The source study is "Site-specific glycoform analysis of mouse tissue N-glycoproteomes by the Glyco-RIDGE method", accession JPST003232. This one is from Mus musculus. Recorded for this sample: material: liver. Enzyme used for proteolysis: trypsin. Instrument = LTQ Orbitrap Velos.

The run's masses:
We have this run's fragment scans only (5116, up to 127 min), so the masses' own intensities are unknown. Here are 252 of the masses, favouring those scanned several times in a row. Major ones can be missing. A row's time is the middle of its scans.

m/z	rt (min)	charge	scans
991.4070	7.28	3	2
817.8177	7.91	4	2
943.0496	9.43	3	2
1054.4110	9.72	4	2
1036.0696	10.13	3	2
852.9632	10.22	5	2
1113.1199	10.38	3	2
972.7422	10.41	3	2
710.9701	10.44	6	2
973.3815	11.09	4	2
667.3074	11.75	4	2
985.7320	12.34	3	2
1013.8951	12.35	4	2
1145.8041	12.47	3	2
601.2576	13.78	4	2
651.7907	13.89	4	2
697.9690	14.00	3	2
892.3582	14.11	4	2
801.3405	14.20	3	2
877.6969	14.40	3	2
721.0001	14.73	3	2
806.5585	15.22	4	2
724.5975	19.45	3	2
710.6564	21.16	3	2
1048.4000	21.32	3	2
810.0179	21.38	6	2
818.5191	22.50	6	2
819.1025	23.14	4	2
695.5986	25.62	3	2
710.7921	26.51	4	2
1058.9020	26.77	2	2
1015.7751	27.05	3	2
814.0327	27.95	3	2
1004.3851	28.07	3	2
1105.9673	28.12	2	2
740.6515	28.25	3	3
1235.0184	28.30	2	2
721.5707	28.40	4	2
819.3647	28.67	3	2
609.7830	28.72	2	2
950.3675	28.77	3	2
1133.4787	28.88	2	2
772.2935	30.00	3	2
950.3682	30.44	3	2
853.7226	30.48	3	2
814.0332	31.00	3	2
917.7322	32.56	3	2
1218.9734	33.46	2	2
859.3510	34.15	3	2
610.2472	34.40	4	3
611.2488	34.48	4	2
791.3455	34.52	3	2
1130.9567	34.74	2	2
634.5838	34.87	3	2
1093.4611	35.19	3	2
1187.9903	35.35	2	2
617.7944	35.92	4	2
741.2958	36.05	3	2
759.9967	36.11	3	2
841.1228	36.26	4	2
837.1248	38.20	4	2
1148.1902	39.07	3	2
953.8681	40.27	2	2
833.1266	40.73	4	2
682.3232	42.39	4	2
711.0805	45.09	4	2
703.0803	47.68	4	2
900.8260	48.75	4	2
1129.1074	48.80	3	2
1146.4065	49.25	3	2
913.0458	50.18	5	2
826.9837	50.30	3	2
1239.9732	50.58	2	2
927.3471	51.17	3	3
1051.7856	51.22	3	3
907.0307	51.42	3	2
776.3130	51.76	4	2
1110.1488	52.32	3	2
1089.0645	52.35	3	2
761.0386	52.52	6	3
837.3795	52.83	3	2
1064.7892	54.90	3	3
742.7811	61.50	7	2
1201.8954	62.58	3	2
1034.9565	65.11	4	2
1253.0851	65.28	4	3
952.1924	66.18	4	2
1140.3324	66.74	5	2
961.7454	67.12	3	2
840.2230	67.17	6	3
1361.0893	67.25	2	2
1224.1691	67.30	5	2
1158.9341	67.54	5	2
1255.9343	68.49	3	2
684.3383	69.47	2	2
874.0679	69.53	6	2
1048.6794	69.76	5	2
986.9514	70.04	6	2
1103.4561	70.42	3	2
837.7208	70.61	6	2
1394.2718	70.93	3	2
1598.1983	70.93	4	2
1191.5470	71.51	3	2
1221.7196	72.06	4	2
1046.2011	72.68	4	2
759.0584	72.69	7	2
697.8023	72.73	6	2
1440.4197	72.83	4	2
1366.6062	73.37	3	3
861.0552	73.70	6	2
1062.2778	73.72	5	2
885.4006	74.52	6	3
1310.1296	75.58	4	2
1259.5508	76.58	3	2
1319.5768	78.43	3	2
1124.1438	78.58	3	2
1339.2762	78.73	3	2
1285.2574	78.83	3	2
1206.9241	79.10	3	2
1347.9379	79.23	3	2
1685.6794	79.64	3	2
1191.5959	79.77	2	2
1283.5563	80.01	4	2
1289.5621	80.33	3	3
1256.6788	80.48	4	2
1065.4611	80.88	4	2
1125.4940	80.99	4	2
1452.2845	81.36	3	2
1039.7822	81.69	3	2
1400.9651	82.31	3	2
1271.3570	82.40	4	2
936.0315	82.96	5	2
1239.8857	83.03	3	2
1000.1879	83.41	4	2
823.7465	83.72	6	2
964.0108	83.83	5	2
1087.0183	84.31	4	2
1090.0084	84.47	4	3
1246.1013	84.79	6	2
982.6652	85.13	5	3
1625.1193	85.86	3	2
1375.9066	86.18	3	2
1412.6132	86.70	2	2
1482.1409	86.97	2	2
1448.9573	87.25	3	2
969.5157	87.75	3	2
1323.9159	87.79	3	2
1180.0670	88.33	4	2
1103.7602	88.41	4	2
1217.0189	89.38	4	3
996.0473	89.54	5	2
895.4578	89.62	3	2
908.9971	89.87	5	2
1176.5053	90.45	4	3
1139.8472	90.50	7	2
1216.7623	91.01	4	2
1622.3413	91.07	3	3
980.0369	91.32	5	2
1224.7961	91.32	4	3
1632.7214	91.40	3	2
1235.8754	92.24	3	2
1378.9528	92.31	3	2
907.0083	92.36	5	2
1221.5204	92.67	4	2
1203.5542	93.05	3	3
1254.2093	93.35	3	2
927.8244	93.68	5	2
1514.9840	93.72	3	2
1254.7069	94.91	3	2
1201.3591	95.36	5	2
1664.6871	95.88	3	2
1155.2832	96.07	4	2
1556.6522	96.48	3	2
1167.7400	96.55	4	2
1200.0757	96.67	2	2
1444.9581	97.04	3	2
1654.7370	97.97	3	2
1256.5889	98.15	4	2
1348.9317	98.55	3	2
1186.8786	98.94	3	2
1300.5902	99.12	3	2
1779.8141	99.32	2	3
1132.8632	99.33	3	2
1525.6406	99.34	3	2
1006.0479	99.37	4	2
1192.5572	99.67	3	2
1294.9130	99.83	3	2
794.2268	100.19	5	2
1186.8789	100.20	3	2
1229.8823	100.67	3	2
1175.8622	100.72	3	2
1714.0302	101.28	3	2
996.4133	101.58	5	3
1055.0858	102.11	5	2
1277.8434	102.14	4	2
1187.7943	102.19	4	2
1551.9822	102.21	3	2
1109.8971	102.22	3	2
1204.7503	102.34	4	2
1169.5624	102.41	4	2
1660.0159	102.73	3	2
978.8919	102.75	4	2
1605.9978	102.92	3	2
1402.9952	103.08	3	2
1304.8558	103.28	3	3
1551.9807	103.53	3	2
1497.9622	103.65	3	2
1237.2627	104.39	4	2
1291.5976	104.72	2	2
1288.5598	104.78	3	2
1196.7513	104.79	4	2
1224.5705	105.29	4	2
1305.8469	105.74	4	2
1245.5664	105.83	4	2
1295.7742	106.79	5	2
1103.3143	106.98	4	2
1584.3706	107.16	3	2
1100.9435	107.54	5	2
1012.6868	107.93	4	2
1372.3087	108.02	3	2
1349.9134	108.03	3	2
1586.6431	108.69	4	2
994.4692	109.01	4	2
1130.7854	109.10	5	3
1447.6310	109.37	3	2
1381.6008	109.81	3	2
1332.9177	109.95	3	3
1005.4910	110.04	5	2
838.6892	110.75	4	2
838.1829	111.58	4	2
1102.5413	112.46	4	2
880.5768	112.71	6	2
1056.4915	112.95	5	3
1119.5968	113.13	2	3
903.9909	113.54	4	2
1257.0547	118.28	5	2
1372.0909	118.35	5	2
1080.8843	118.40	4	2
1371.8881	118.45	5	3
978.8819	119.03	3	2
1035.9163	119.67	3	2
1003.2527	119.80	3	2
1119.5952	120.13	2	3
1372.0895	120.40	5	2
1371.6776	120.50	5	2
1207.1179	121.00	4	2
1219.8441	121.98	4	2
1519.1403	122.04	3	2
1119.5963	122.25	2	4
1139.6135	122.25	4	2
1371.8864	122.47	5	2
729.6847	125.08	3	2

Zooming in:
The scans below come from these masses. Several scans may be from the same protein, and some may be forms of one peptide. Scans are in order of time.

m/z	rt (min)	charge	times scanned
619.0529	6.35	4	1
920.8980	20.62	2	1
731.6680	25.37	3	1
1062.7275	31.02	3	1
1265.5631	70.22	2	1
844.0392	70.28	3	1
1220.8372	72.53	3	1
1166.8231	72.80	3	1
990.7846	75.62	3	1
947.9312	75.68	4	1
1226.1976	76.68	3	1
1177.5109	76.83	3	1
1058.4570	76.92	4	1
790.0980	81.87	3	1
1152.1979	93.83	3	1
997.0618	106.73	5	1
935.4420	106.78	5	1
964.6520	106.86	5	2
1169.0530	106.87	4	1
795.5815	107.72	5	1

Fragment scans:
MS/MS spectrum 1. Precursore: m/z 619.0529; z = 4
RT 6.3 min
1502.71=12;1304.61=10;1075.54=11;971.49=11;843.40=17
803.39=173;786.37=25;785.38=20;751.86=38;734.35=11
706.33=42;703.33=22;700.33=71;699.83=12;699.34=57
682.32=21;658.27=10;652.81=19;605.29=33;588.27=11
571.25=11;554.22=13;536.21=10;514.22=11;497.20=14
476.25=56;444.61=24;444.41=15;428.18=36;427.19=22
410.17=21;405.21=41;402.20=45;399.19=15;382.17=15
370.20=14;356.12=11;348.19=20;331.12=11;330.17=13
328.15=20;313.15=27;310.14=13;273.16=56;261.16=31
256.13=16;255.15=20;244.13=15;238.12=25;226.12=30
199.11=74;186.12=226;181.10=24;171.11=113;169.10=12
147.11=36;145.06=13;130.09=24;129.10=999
Top candidate: SGKPTGGNSGKPTGGDSGKPTEAGSNK (prob. 99%)
Source protein: Trans-Golgi network integral membrane protein 1 (Tgoln1, Q62313)
Ion assignments:
- 129.10: y1-H2O
- 130.09: y1-NH3
- 145.06: b2
- 147.11: y1
- 244.13: y2-NH3
- 255.15: b3-H2O
- 256.13: b3-NH3
- 261.16: y2
- 273.16: b3
- 310.14: PTE-H2O internal
- 313.15: PTGG internal
- 328.15: PTE internal
- 330.17: y10³⁺
- 331.12: TGGD internal
- 348.19: y3
- 399.19: PTEA internal
- 402.20: y8²⁺
- 405.21: y4
- 427.19: PTGGN internal
- 428.18: PTGGD internal
- 476.25: y5
- 514.22: PTGGNS internal
- 605.29: y6
- 652.81: y14²⁺
- 682.32: b8-NH3
- 699.34: b8
- 699.83: b16²⁺
- 703.33: y15²⁺
- 706.33: y7
- 734.35: y24³⁺
- 751.86: y16²⁺
- 785.38: y8-H2O
- 786.37: b9
- 803.39: y8
- 843.40: b10
- 971.49: b11
- 1075.54: y11
- 1304.61: y14
- 1502.71: y16

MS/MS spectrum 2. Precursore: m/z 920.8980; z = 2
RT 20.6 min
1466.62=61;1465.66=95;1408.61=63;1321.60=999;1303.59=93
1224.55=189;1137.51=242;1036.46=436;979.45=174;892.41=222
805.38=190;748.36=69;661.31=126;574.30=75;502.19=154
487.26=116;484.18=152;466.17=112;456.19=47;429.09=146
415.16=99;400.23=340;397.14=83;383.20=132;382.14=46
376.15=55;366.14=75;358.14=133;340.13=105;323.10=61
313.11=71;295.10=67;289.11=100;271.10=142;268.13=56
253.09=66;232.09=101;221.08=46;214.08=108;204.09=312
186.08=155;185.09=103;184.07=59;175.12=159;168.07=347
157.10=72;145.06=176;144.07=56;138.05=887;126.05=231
Top candidate: SGSGSGSPSTGSSGSSSSPGAR (prob. 99%)
Source protein: Aspartyl/asparaginyl beta-hydroxylase (Asph, Q8BSY0)
Ion assignments:
- 145.06: b2
- 157.10: SP-CO internal
- 175.12: y1
- 185.09: SP internal
- 214.08: b3-H2O
- 232.09: b3
- 271.10: b4-H2O
- 289.11: b4
- 358.14: b5-H2O
- 376.15: b5
- 383.20: y4-NH3
- 400.23: y4
- 415.16: b6-H2O
- 487.26: y5
- 502.19: b7-H2O
- 574.30: y6
- 748.36: y8
- 805.38: y9
- 892.41: y10
- 979.45: y11
- 1036.46: y12
- 1137.51: y13
- 1224.55: y14
- 1303.59: y15-H2O
- 1321.60: y15
- 1465.66: y17

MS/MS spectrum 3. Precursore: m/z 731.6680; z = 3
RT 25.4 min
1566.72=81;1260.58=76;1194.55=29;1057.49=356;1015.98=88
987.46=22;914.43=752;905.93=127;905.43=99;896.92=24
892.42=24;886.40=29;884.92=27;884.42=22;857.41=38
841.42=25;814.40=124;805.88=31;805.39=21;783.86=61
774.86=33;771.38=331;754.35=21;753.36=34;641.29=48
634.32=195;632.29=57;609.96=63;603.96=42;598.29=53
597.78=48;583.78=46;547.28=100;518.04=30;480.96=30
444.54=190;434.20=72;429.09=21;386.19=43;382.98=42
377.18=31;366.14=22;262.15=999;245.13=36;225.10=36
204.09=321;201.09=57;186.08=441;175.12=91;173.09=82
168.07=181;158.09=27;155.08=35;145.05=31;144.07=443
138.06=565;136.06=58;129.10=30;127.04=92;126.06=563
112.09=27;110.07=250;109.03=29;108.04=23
Top candidate: AESGPRTAATDHSLGDSR, carrying O-linked sugar of composition HexNAc1Hex1 (+365.132 Da) at an undetermined site (prob. 90%)
Source protein: Trans-Golgi network integral membrane protein 1 (Tgoln1, Q62313)
Ion assignments:
- 110.07: imm(H)
- 112.09: imm(R-NH3)
- 138.06: oxonium HexNAc fragment
- 144.07: oxonium HexNAc fragment
- 155.08: GP internal
- 158.09: y1-NH3
- 168.07: oxonium HexNAc-2H2O
- 173.09: a2
- 175.12: y1
- 186.08: oxonium HexNAc-H2O
- 201.09: b2
- 204.09: oxonium HexNAc
- 225.10: HS internal
- 245.13: y2-NH3
- 262.15: y2
- 366.14: oxonium HexHexNAc
- 386.19: y7²⁺
- 434.20: y4
- 547.28: y5
- 597.78: b12²⁺
- 598.29: b12²⁺ isotope
- 609.96: Y0³⁺
- 632.29: b13-H2O²⁺
- 634.32: y6
- 641.29: b13²⁺
- 753.36: b8-NH3
- 754.35: y7-NH3
- 771.38: y7
- 774.86: b16-H2O²⁺
- 783.86: b16²⁺
- 805.39: y16-H2O²⁺
- 805.88: y16-NH3²⁺
- 814.40: y16²⁺
- 841.42: b9
- 886.40: y8
- 914.43: Y0²⁺
- 987.46: y9
- 1015.98: Y1²⁺
- 1057.49: b11
- 1194.55: b12
- 1566.72: b16

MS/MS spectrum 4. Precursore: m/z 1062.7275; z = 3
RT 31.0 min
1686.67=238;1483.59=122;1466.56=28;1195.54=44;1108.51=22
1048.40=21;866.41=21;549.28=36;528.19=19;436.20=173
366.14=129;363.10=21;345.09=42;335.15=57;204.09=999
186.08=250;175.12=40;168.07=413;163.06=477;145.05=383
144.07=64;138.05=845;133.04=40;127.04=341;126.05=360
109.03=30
Top candidate: DSC(cam)ESNQN(HexNAc2Hex8)ITC(cam)R (prob. 90%)
Source protein: Integrin alpha-1 (Itga1, Q3V3R4)
Ion assignments:
- 133.04: imm(C(cam))
- 138.05: oxonium HexNAc fragment
- 144.07: oxonium HexNAc fragment
- 168.07: oxonium HexNAc-2H2O
- 175.12: y1
- 186.08: oxonium HexNAc-H2O
- 204.09: oxonium HexNAc
- 335.15: y2
- 345.09: b3-H2O
- 363.10: b3
- 366.14: oxonium HexHexNAc
- 436.20: y3
- 528.19: oxonium Hex2HexNAc
- 549.28: y4
- 1048.40: b9
- 1483.59: Y0
- 1686.67: Y1

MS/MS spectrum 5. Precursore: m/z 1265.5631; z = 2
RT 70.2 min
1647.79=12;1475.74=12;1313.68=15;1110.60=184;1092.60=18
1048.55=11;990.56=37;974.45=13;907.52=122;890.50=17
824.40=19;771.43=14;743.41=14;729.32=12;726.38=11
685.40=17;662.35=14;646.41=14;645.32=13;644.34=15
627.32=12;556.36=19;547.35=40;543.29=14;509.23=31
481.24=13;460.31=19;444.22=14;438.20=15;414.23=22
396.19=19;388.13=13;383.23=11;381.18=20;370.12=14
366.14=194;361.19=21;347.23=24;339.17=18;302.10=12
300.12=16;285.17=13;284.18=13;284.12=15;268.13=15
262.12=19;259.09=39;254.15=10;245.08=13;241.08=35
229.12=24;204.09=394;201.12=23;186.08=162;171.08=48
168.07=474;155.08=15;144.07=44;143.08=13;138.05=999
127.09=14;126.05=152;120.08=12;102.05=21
Top candidate: FN(HexNAc4Hex5)VSLTVK (prob. 90%)
Source protein: Integrin alpha-1 (Itga1, Q3V3R4)
Ion assignments:
- 120.08: imm(F)
- 138.05: oxonium HexNAc fragment
- 144.07: oxonium HexNAc fragment
- 168.07: oxonium HexNAc-2H2O
- 186.08: oxonium HexNAc-H2O
- 201.12: SL internal
- 204.09: oxonium HexNAc
- 262.12: b2
- 347.23: y3
- 361.19: b3
- 366.14: oxonium HexHexNAc
- 414.23: NVSL internal
- 460.31: y4
- 543.29: b5-H2O
- 547.35: y5
- 644.34: b6-H2O
- 645.32: b6-NH3
- 646.41: y6
- 662.35: b6
- 743.41: b7-H2O
- 907.52: Y0
- 1110.60: Y1
- 1313.68: Y2
- 1475.74: Y3

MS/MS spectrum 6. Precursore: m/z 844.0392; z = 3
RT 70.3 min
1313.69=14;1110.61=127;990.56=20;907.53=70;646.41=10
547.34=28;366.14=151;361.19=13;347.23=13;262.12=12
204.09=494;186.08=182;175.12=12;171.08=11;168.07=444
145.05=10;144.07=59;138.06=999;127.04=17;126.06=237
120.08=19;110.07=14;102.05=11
Top candidate: FN(HexNAc4Hex5)VSLTVK (prob. 90%)
Source protein: Integrin alpha-1 (Itga1, Q3V3R4)
Ion assignments:
- 120.08: imm(F)
- 138.06: oxonium HexNAc fragment
- 144.07: oxonium HexNAc fragment
- 168.07: oxonium HexNAc-2H2O
- 186.08: oxonium HexNAc-H2O
- 204.09: oxonium HexNAc
- 262.12: b2
- 347.23: y3
- 361.19: b3
- 366.14: oxonium HexHexNAc
- 547.34: y5
- 646.41: y6
- 907.53: Y0
- 1110.61: Y1
- 1313.69: Y2

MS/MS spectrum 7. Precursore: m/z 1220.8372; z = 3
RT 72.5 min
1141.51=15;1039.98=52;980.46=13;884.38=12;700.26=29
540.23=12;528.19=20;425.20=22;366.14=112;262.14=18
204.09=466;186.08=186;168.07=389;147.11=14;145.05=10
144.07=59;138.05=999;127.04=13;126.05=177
Top candidate: RIQN(HexNAc4Hex6)YSVMAIC(cam)DYDK (prob. 90%)
Source protein: Dipeptidyl peptidase 4 (Dpp4, P28843)
Ion assignments:
- 138.05: oxonium HexNAc fragment
- 144.07: oxonium HexNAc fragment
- 147.11: y1
- 168.07: oxonium HexNAc-2H2O
- 186.08: oxonium HexNAc-H2O
- 204.09: oxonium HexNAc
- 262.14: y2
- 366.14: oxonium HexHexNAc
- 425.20: y3
- 528.19: oxonium Hex2HexNAc
- 540.23: y4
- 700.26: y5
- 884.38: y7
- 1039.98: Y1²⁺
- 1141.51: Y2²⁺

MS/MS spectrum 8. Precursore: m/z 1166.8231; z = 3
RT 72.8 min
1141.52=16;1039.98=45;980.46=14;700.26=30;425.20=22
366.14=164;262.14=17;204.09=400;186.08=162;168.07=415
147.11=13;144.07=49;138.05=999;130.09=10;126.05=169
Top candidate: RIQN(HexNAc4Hex5)YSVMAIC(cam)DYDK (prob. 90%)
Source protein: Dipeptidyl peptidase 4 (Dpp4, P28843)
Ion assignments:
- 130.09: y1-NH3
- 138.05: oxonium HexNAc fragment
- 144.07: oxonium HexNAc fragment
- 147.11: y1
- 168.07: oxonium HexNAc-2H2O
- 186.08: oxonium HexNAc-H2O
- 204.09: oxonium HexNAc
- 262.14: y2
- 366.14: oxonium HexHexNAc
- 425.20: y3
- 700.26: y5
- 1039.98: Y1²⁺
- 1141.52: Y2²⁺

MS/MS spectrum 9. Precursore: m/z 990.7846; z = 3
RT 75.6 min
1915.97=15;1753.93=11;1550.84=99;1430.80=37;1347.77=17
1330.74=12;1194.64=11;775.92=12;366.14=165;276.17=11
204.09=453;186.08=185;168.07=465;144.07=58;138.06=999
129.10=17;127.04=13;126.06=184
Top candidate: unknown

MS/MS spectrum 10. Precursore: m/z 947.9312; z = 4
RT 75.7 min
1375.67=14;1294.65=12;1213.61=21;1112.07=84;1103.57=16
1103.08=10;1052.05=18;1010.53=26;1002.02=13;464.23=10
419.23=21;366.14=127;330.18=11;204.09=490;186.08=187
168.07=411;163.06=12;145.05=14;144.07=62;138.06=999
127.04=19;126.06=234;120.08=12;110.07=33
Top candidate: no confident match

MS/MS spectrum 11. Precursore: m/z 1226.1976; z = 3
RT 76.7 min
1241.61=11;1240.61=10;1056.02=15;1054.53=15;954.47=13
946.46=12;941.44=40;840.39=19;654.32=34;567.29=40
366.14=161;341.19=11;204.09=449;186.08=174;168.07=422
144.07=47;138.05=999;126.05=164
Top candidate: IPNNTQWITWSPEGHK with an N-glycan of about 1769 Da, composition not settled (prob. 90%)
Source protein: Dipeptidyl peptidase 4 (Dpp4, P28843)
Ion assignments:
- 138.05: oxonium HexNAc fragment
- 144.07: oxonium HexNAc fragment
- 168.07: oxonium HexNAc-2H2O
- 186.08: oxonium HexNAc-H2O
- 204.09: oxonium HexNAc
- 341.19: y3
- 366.14: oxonium HexHexNAc
- 567.29: y5
- 654.32: y6
- 840.39: y7
- 941.44: y8
- 954.47: Y0²⁺
- 1054.53: y9
- 1056.02: Y1²⁺
- 1240.61: y10
- 1241.61: y10 isotope

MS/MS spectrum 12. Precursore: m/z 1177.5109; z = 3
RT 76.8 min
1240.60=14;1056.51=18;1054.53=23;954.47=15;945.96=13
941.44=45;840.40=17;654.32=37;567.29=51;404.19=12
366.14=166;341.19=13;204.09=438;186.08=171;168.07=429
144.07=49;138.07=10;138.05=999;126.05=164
Top candidate: unidentified

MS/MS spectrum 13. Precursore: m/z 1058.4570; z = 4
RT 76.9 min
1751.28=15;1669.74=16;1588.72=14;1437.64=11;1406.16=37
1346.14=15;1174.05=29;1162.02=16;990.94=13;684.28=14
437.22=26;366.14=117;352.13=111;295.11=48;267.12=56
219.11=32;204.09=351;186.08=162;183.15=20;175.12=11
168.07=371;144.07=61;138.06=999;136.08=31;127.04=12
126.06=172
Top candidate: no peptide assigned

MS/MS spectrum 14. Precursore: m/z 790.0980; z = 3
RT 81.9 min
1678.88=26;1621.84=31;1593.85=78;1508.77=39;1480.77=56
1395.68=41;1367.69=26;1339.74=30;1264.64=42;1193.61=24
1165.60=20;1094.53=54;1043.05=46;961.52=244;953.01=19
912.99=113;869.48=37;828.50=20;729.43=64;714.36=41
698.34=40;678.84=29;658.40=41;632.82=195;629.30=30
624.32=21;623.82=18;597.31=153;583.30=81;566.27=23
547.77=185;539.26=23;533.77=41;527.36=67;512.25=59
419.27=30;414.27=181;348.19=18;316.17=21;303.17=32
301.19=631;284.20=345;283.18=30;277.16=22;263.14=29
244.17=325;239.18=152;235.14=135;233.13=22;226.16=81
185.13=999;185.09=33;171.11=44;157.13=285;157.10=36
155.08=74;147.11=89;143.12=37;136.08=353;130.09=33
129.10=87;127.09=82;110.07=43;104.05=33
Top candidate: IAVYPSGNARPTGGAGAVAMLIGPK (prob. 99%)
Source protein: Hydroxymethylglutaryl-CoA synthase, mitochondrial (Hmgcs2, P54869)
Ion assignments:
- 104.05: imm(M)
- 127.09: GP-CO internal
- 129.10: y1-H2O
- 130.09: y1-NH3
- 136.08: imm(Y)
- 143.12: AV-CO internal
- 147.11: y1
- 155.08: GP internal
- 157.10: PS-CO internal
- 157.13: a2
- 171.11: AV internal
- 185.09: PS internal
- 185.13: b2
- 226.16: y2-H2O
- 235.14: VY-CO internal
- 244.17: y2
- 263.14: VY internal
- 283.18: y3-H2O
- 284.20: b3
- 301.19: y3
- 316.17: AML internal
- 414.27: y4
- 527.36: y5
- 583.30: PSGNAR internal
- 658.40: y6
- 729.43: y7
- 828.50: y8
- 869.48: y19²⁺
- 912.99: y20²⁺
- 953.01: y21-NH3²⁺
- 961.52: y21²⁺
- 1043.05: y22²⁺
- 1339.74: y15
- 1621.84: b18-H2O

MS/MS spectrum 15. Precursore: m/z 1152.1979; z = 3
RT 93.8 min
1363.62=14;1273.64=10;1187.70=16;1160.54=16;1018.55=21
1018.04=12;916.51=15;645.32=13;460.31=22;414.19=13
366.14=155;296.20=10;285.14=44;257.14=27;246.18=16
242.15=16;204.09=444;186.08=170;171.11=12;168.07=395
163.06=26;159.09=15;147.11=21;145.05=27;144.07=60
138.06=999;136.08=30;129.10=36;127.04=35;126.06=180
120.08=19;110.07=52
Top candidate: HFFN(HexNAc4Hex5)VSDELALVTIVK (prob. 90%)
Source protein: Integrin alpha-1 (Itga1, Q3V3R4)
Ion assignments:
- 110.07: imm(H)
- 120.08: imm(F)
- 129.10: y1-H2O
- 138.06: oxonium HexNAc fragment
- 144.07: oxonium HexNAc fragment
- 147.11: y1
- 168.07: oxonium HexNAc-2H2O
- 186.08: oxonium HexNAc-H2O
- 204.09: oxonium HexNAc
- 246.18: y2
- 257.14: a2
- 285.14: b2
- 366.14: oxonium HexHexNAc
- 414.19: b3-H2O
- 460.31: y4
- 645.32: b5
- 916.51: Y0²⁺
- 1018.04: Y1²⁺
- 1018.55: Y1²⁺ isotope
- 1160.54: b10
- 1187.70: y11

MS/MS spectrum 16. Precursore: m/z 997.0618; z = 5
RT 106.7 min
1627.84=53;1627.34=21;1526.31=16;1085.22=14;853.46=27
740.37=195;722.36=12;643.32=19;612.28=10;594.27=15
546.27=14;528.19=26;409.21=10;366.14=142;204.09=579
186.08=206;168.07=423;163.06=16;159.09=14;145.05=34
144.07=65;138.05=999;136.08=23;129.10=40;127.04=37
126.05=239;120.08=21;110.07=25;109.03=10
Top candidate: unidentified

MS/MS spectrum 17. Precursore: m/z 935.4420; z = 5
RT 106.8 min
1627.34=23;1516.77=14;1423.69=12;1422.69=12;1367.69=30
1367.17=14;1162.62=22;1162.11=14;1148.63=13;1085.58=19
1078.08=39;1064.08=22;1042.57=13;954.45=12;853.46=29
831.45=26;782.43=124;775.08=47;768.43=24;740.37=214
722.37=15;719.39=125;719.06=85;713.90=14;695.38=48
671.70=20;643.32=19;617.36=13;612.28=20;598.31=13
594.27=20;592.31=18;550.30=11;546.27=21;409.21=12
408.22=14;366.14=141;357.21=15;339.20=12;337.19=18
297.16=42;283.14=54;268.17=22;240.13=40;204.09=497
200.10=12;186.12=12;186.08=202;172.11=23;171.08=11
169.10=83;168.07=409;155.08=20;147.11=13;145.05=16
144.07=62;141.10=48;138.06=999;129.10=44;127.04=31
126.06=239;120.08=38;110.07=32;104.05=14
Top candidate: none found

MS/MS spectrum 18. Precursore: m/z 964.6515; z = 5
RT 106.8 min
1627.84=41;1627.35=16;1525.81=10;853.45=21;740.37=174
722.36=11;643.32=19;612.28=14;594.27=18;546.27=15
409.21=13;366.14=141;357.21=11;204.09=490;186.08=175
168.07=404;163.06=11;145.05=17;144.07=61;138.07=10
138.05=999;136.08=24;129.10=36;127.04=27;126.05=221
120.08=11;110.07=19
Top candidate: KLDFIVLNETRFWYQMILPPHFDK, glycosylated (about 1769 Da of glycan, composition uncertain) (prob. 90%)
Source protein: Dipeptidyl peptidase 4 (Dpp4, P28843)
Ion assignments:
- 110.07: imm(H)
- 120.08: imm(F)
- 129.10: y1-H2O
- 136.08: imm(Y)
- 138.05: oxonium HexNAc fragment
- 144.07: oxonium HexNAc fragment
- 168.07: oxonium HexNAc-2H2O
- 186.08: oxonium HexNAc-H2O
- 204.09: oxonium HexNAc
- 357.21: b3
- 366.14: oxonium HexHexNAc
- 409.21: y3
- 546.27: y4
- 594.27: PPHFD internal
- 643.32: y5
- 722.36: y6-H2O
- 740.37: y6
- 853.45: y7
- 1525.81: Y0²⁺
- 1627.35: Y1²⁺
- 1627.84: Y1²⁺ isotope

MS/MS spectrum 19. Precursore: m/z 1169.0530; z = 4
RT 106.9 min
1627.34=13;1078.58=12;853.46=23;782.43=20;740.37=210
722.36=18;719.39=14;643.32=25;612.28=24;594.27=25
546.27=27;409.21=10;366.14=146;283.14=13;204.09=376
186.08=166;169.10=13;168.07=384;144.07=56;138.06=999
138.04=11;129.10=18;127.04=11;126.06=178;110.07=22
Top candidate: unknown

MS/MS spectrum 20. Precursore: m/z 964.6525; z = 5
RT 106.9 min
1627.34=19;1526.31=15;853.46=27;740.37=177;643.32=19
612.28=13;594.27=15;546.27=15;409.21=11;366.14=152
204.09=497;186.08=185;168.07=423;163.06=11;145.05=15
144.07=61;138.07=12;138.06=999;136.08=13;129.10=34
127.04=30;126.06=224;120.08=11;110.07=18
Top candidate: no peptide assigned

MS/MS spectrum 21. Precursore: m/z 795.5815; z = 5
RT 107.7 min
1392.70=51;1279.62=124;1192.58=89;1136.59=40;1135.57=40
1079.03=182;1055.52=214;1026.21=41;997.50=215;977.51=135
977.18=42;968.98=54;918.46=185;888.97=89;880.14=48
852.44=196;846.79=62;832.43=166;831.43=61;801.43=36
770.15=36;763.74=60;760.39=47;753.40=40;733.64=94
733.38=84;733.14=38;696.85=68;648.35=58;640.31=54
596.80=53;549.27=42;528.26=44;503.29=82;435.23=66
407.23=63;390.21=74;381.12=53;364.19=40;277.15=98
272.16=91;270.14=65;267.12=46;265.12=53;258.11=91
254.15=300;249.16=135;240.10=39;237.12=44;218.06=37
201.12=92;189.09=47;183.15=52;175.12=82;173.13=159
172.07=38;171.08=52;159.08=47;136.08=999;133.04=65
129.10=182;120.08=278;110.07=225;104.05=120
Top candidate: ASLYLSTNNGNMYTSSLYGC(cam)LASLLSHHSAQELAGSR (prob. 99%)
Source protein: Hydroxymethylglutaryl-CoA synthase, mitochondrial (Hmgcs2, P54869)
Ion assignments:
- 104.05: imm(M)
- 110.07: imm(H)
- 133.04: imm(C(cam))
- 136.08: imm(Y)
- 159.08: b2
- 171.08: ST-H2O internal
- 172.07: NG internal
- 173.13: SL-CO internal
- 175.12: y1
- 189.09: ST internal
- 201.12: SL internal
- 218.06: GC(cam) internal
- 237.12: YT-CO internal
- 240.10: QE-H2O internal
- 249.16: LY-CO internal
- 254.15: b3-H2O
- 258.11: QE internal
- 265.12: YT internal
- 272.16: b3
- 277.15: LY internal
- 364.19: SLY internal
- 381.12: YGC(cam) internal
- 390.21: y4
- 407.23: a4
- 435.23: b4
- 503.29: y5
- 528.26: y10²⁺
- 596.80: y11²⁺
- 640.31: y12²⁺
- 696.85: y13²⁺
- 753.40: y14²⁺
- 760.39: y7
- 831.43: y8
- 832.43: y16²⁺
- 888.97: y17²⁺
- 918.46: y9
- 968.98: y18²⁺
- 997.50: y19²⁺
- 1055.52: y10
- 1079.03: y20²⁺
- 1135.57: y21²⁺
- 1192.58: y11
- 1279.62: y12
- 1392.70: y13

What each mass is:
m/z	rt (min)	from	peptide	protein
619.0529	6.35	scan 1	SGKPTGGNSGKPTGGDSGKPTEAGSNK	Tgoln1
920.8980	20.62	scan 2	SGSGSGSPSTGSSGSSSSPGAR	Asph
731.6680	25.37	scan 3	AESGPRTAATDHSLGDSR and O-linked sugar of composition HexNAc1Hex1 (+365.132 Da), position not fixed by the fragments	Tgoln1
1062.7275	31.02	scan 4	DSC(cam)ESNQN(HexNAc2Hex8)ITC(cam)R	Itga1
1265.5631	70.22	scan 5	FN(HexNAc4Hex5)VSLTVK	Itga1
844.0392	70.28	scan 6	FN(HexNAc4Hex5)VSLTVK	Itga1
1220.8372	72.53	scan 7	RIQN(HexNAc4Hex6)YSVMAIC(cam)DYDK	Dpp4
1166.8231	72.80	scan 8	RIQN(HexNAc4Hex5)YSVMAIC(cam)DYDK	Dpp4
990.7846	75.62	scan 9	unassigned	-
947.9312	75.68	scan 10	unassigned	-
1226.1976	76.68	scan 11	IPNNTQWITWSPEGHK carrying about 1769 Da of N-glycan of unsettled composition	Dpp4
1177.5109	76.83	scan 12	unassigned	-
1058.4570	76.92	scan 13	unassigned	-
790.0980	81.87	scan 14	IAVYPSGNARPTGGAGAVAMLIGPK	Hmgcs2
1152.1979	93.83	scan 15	HFFN(HexNAc4Hex5)VSDELALVTIVK	Itga1
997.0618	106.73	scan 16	unassigned	-
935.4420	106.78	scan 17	unassigned	-
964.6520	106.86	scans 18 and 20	KLDFIVLNETRFWYQMILPPHFDK with an N-glycan of about 1769 Da, composition not settled	Dpp4
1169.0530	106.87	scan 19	unassigned	-
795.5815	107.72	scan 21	ASLYLSTNNGNMYTSSLYGC(cam)LASLLSHHSAQELAGSR	Hmgcs2

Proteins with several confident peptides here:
- Scans 1 and 3: 2 peptides of Trans-Golgi network integral membrane protein 1 (Tgoln1, Q62313). These scans cover residues 82-99 and 134-160 of its 353 residues.
- Scans 4, 5, 6 and 15: 3 peptides of Integrin alpha-1 (Itga1, Q3V3R4). These scans cover residues 338-353, 838-845 and 875-886 of its 1179 residues.
- Scans 7, 8, 11 and 18: 3 peptides of Dipeptidyl peptidase 4 (Dpp4, P28843). These scans cover residues 142-157, 312-326 and 507-530 of its 760 residues.
- Scans 14 and 21: 2 peptides of Hydroxymethylglutaryl-CoA synthase, mitochondrial (Hmgcs2, P54869). These scans cover residues 197-221 and 370-406 of its 508 residues.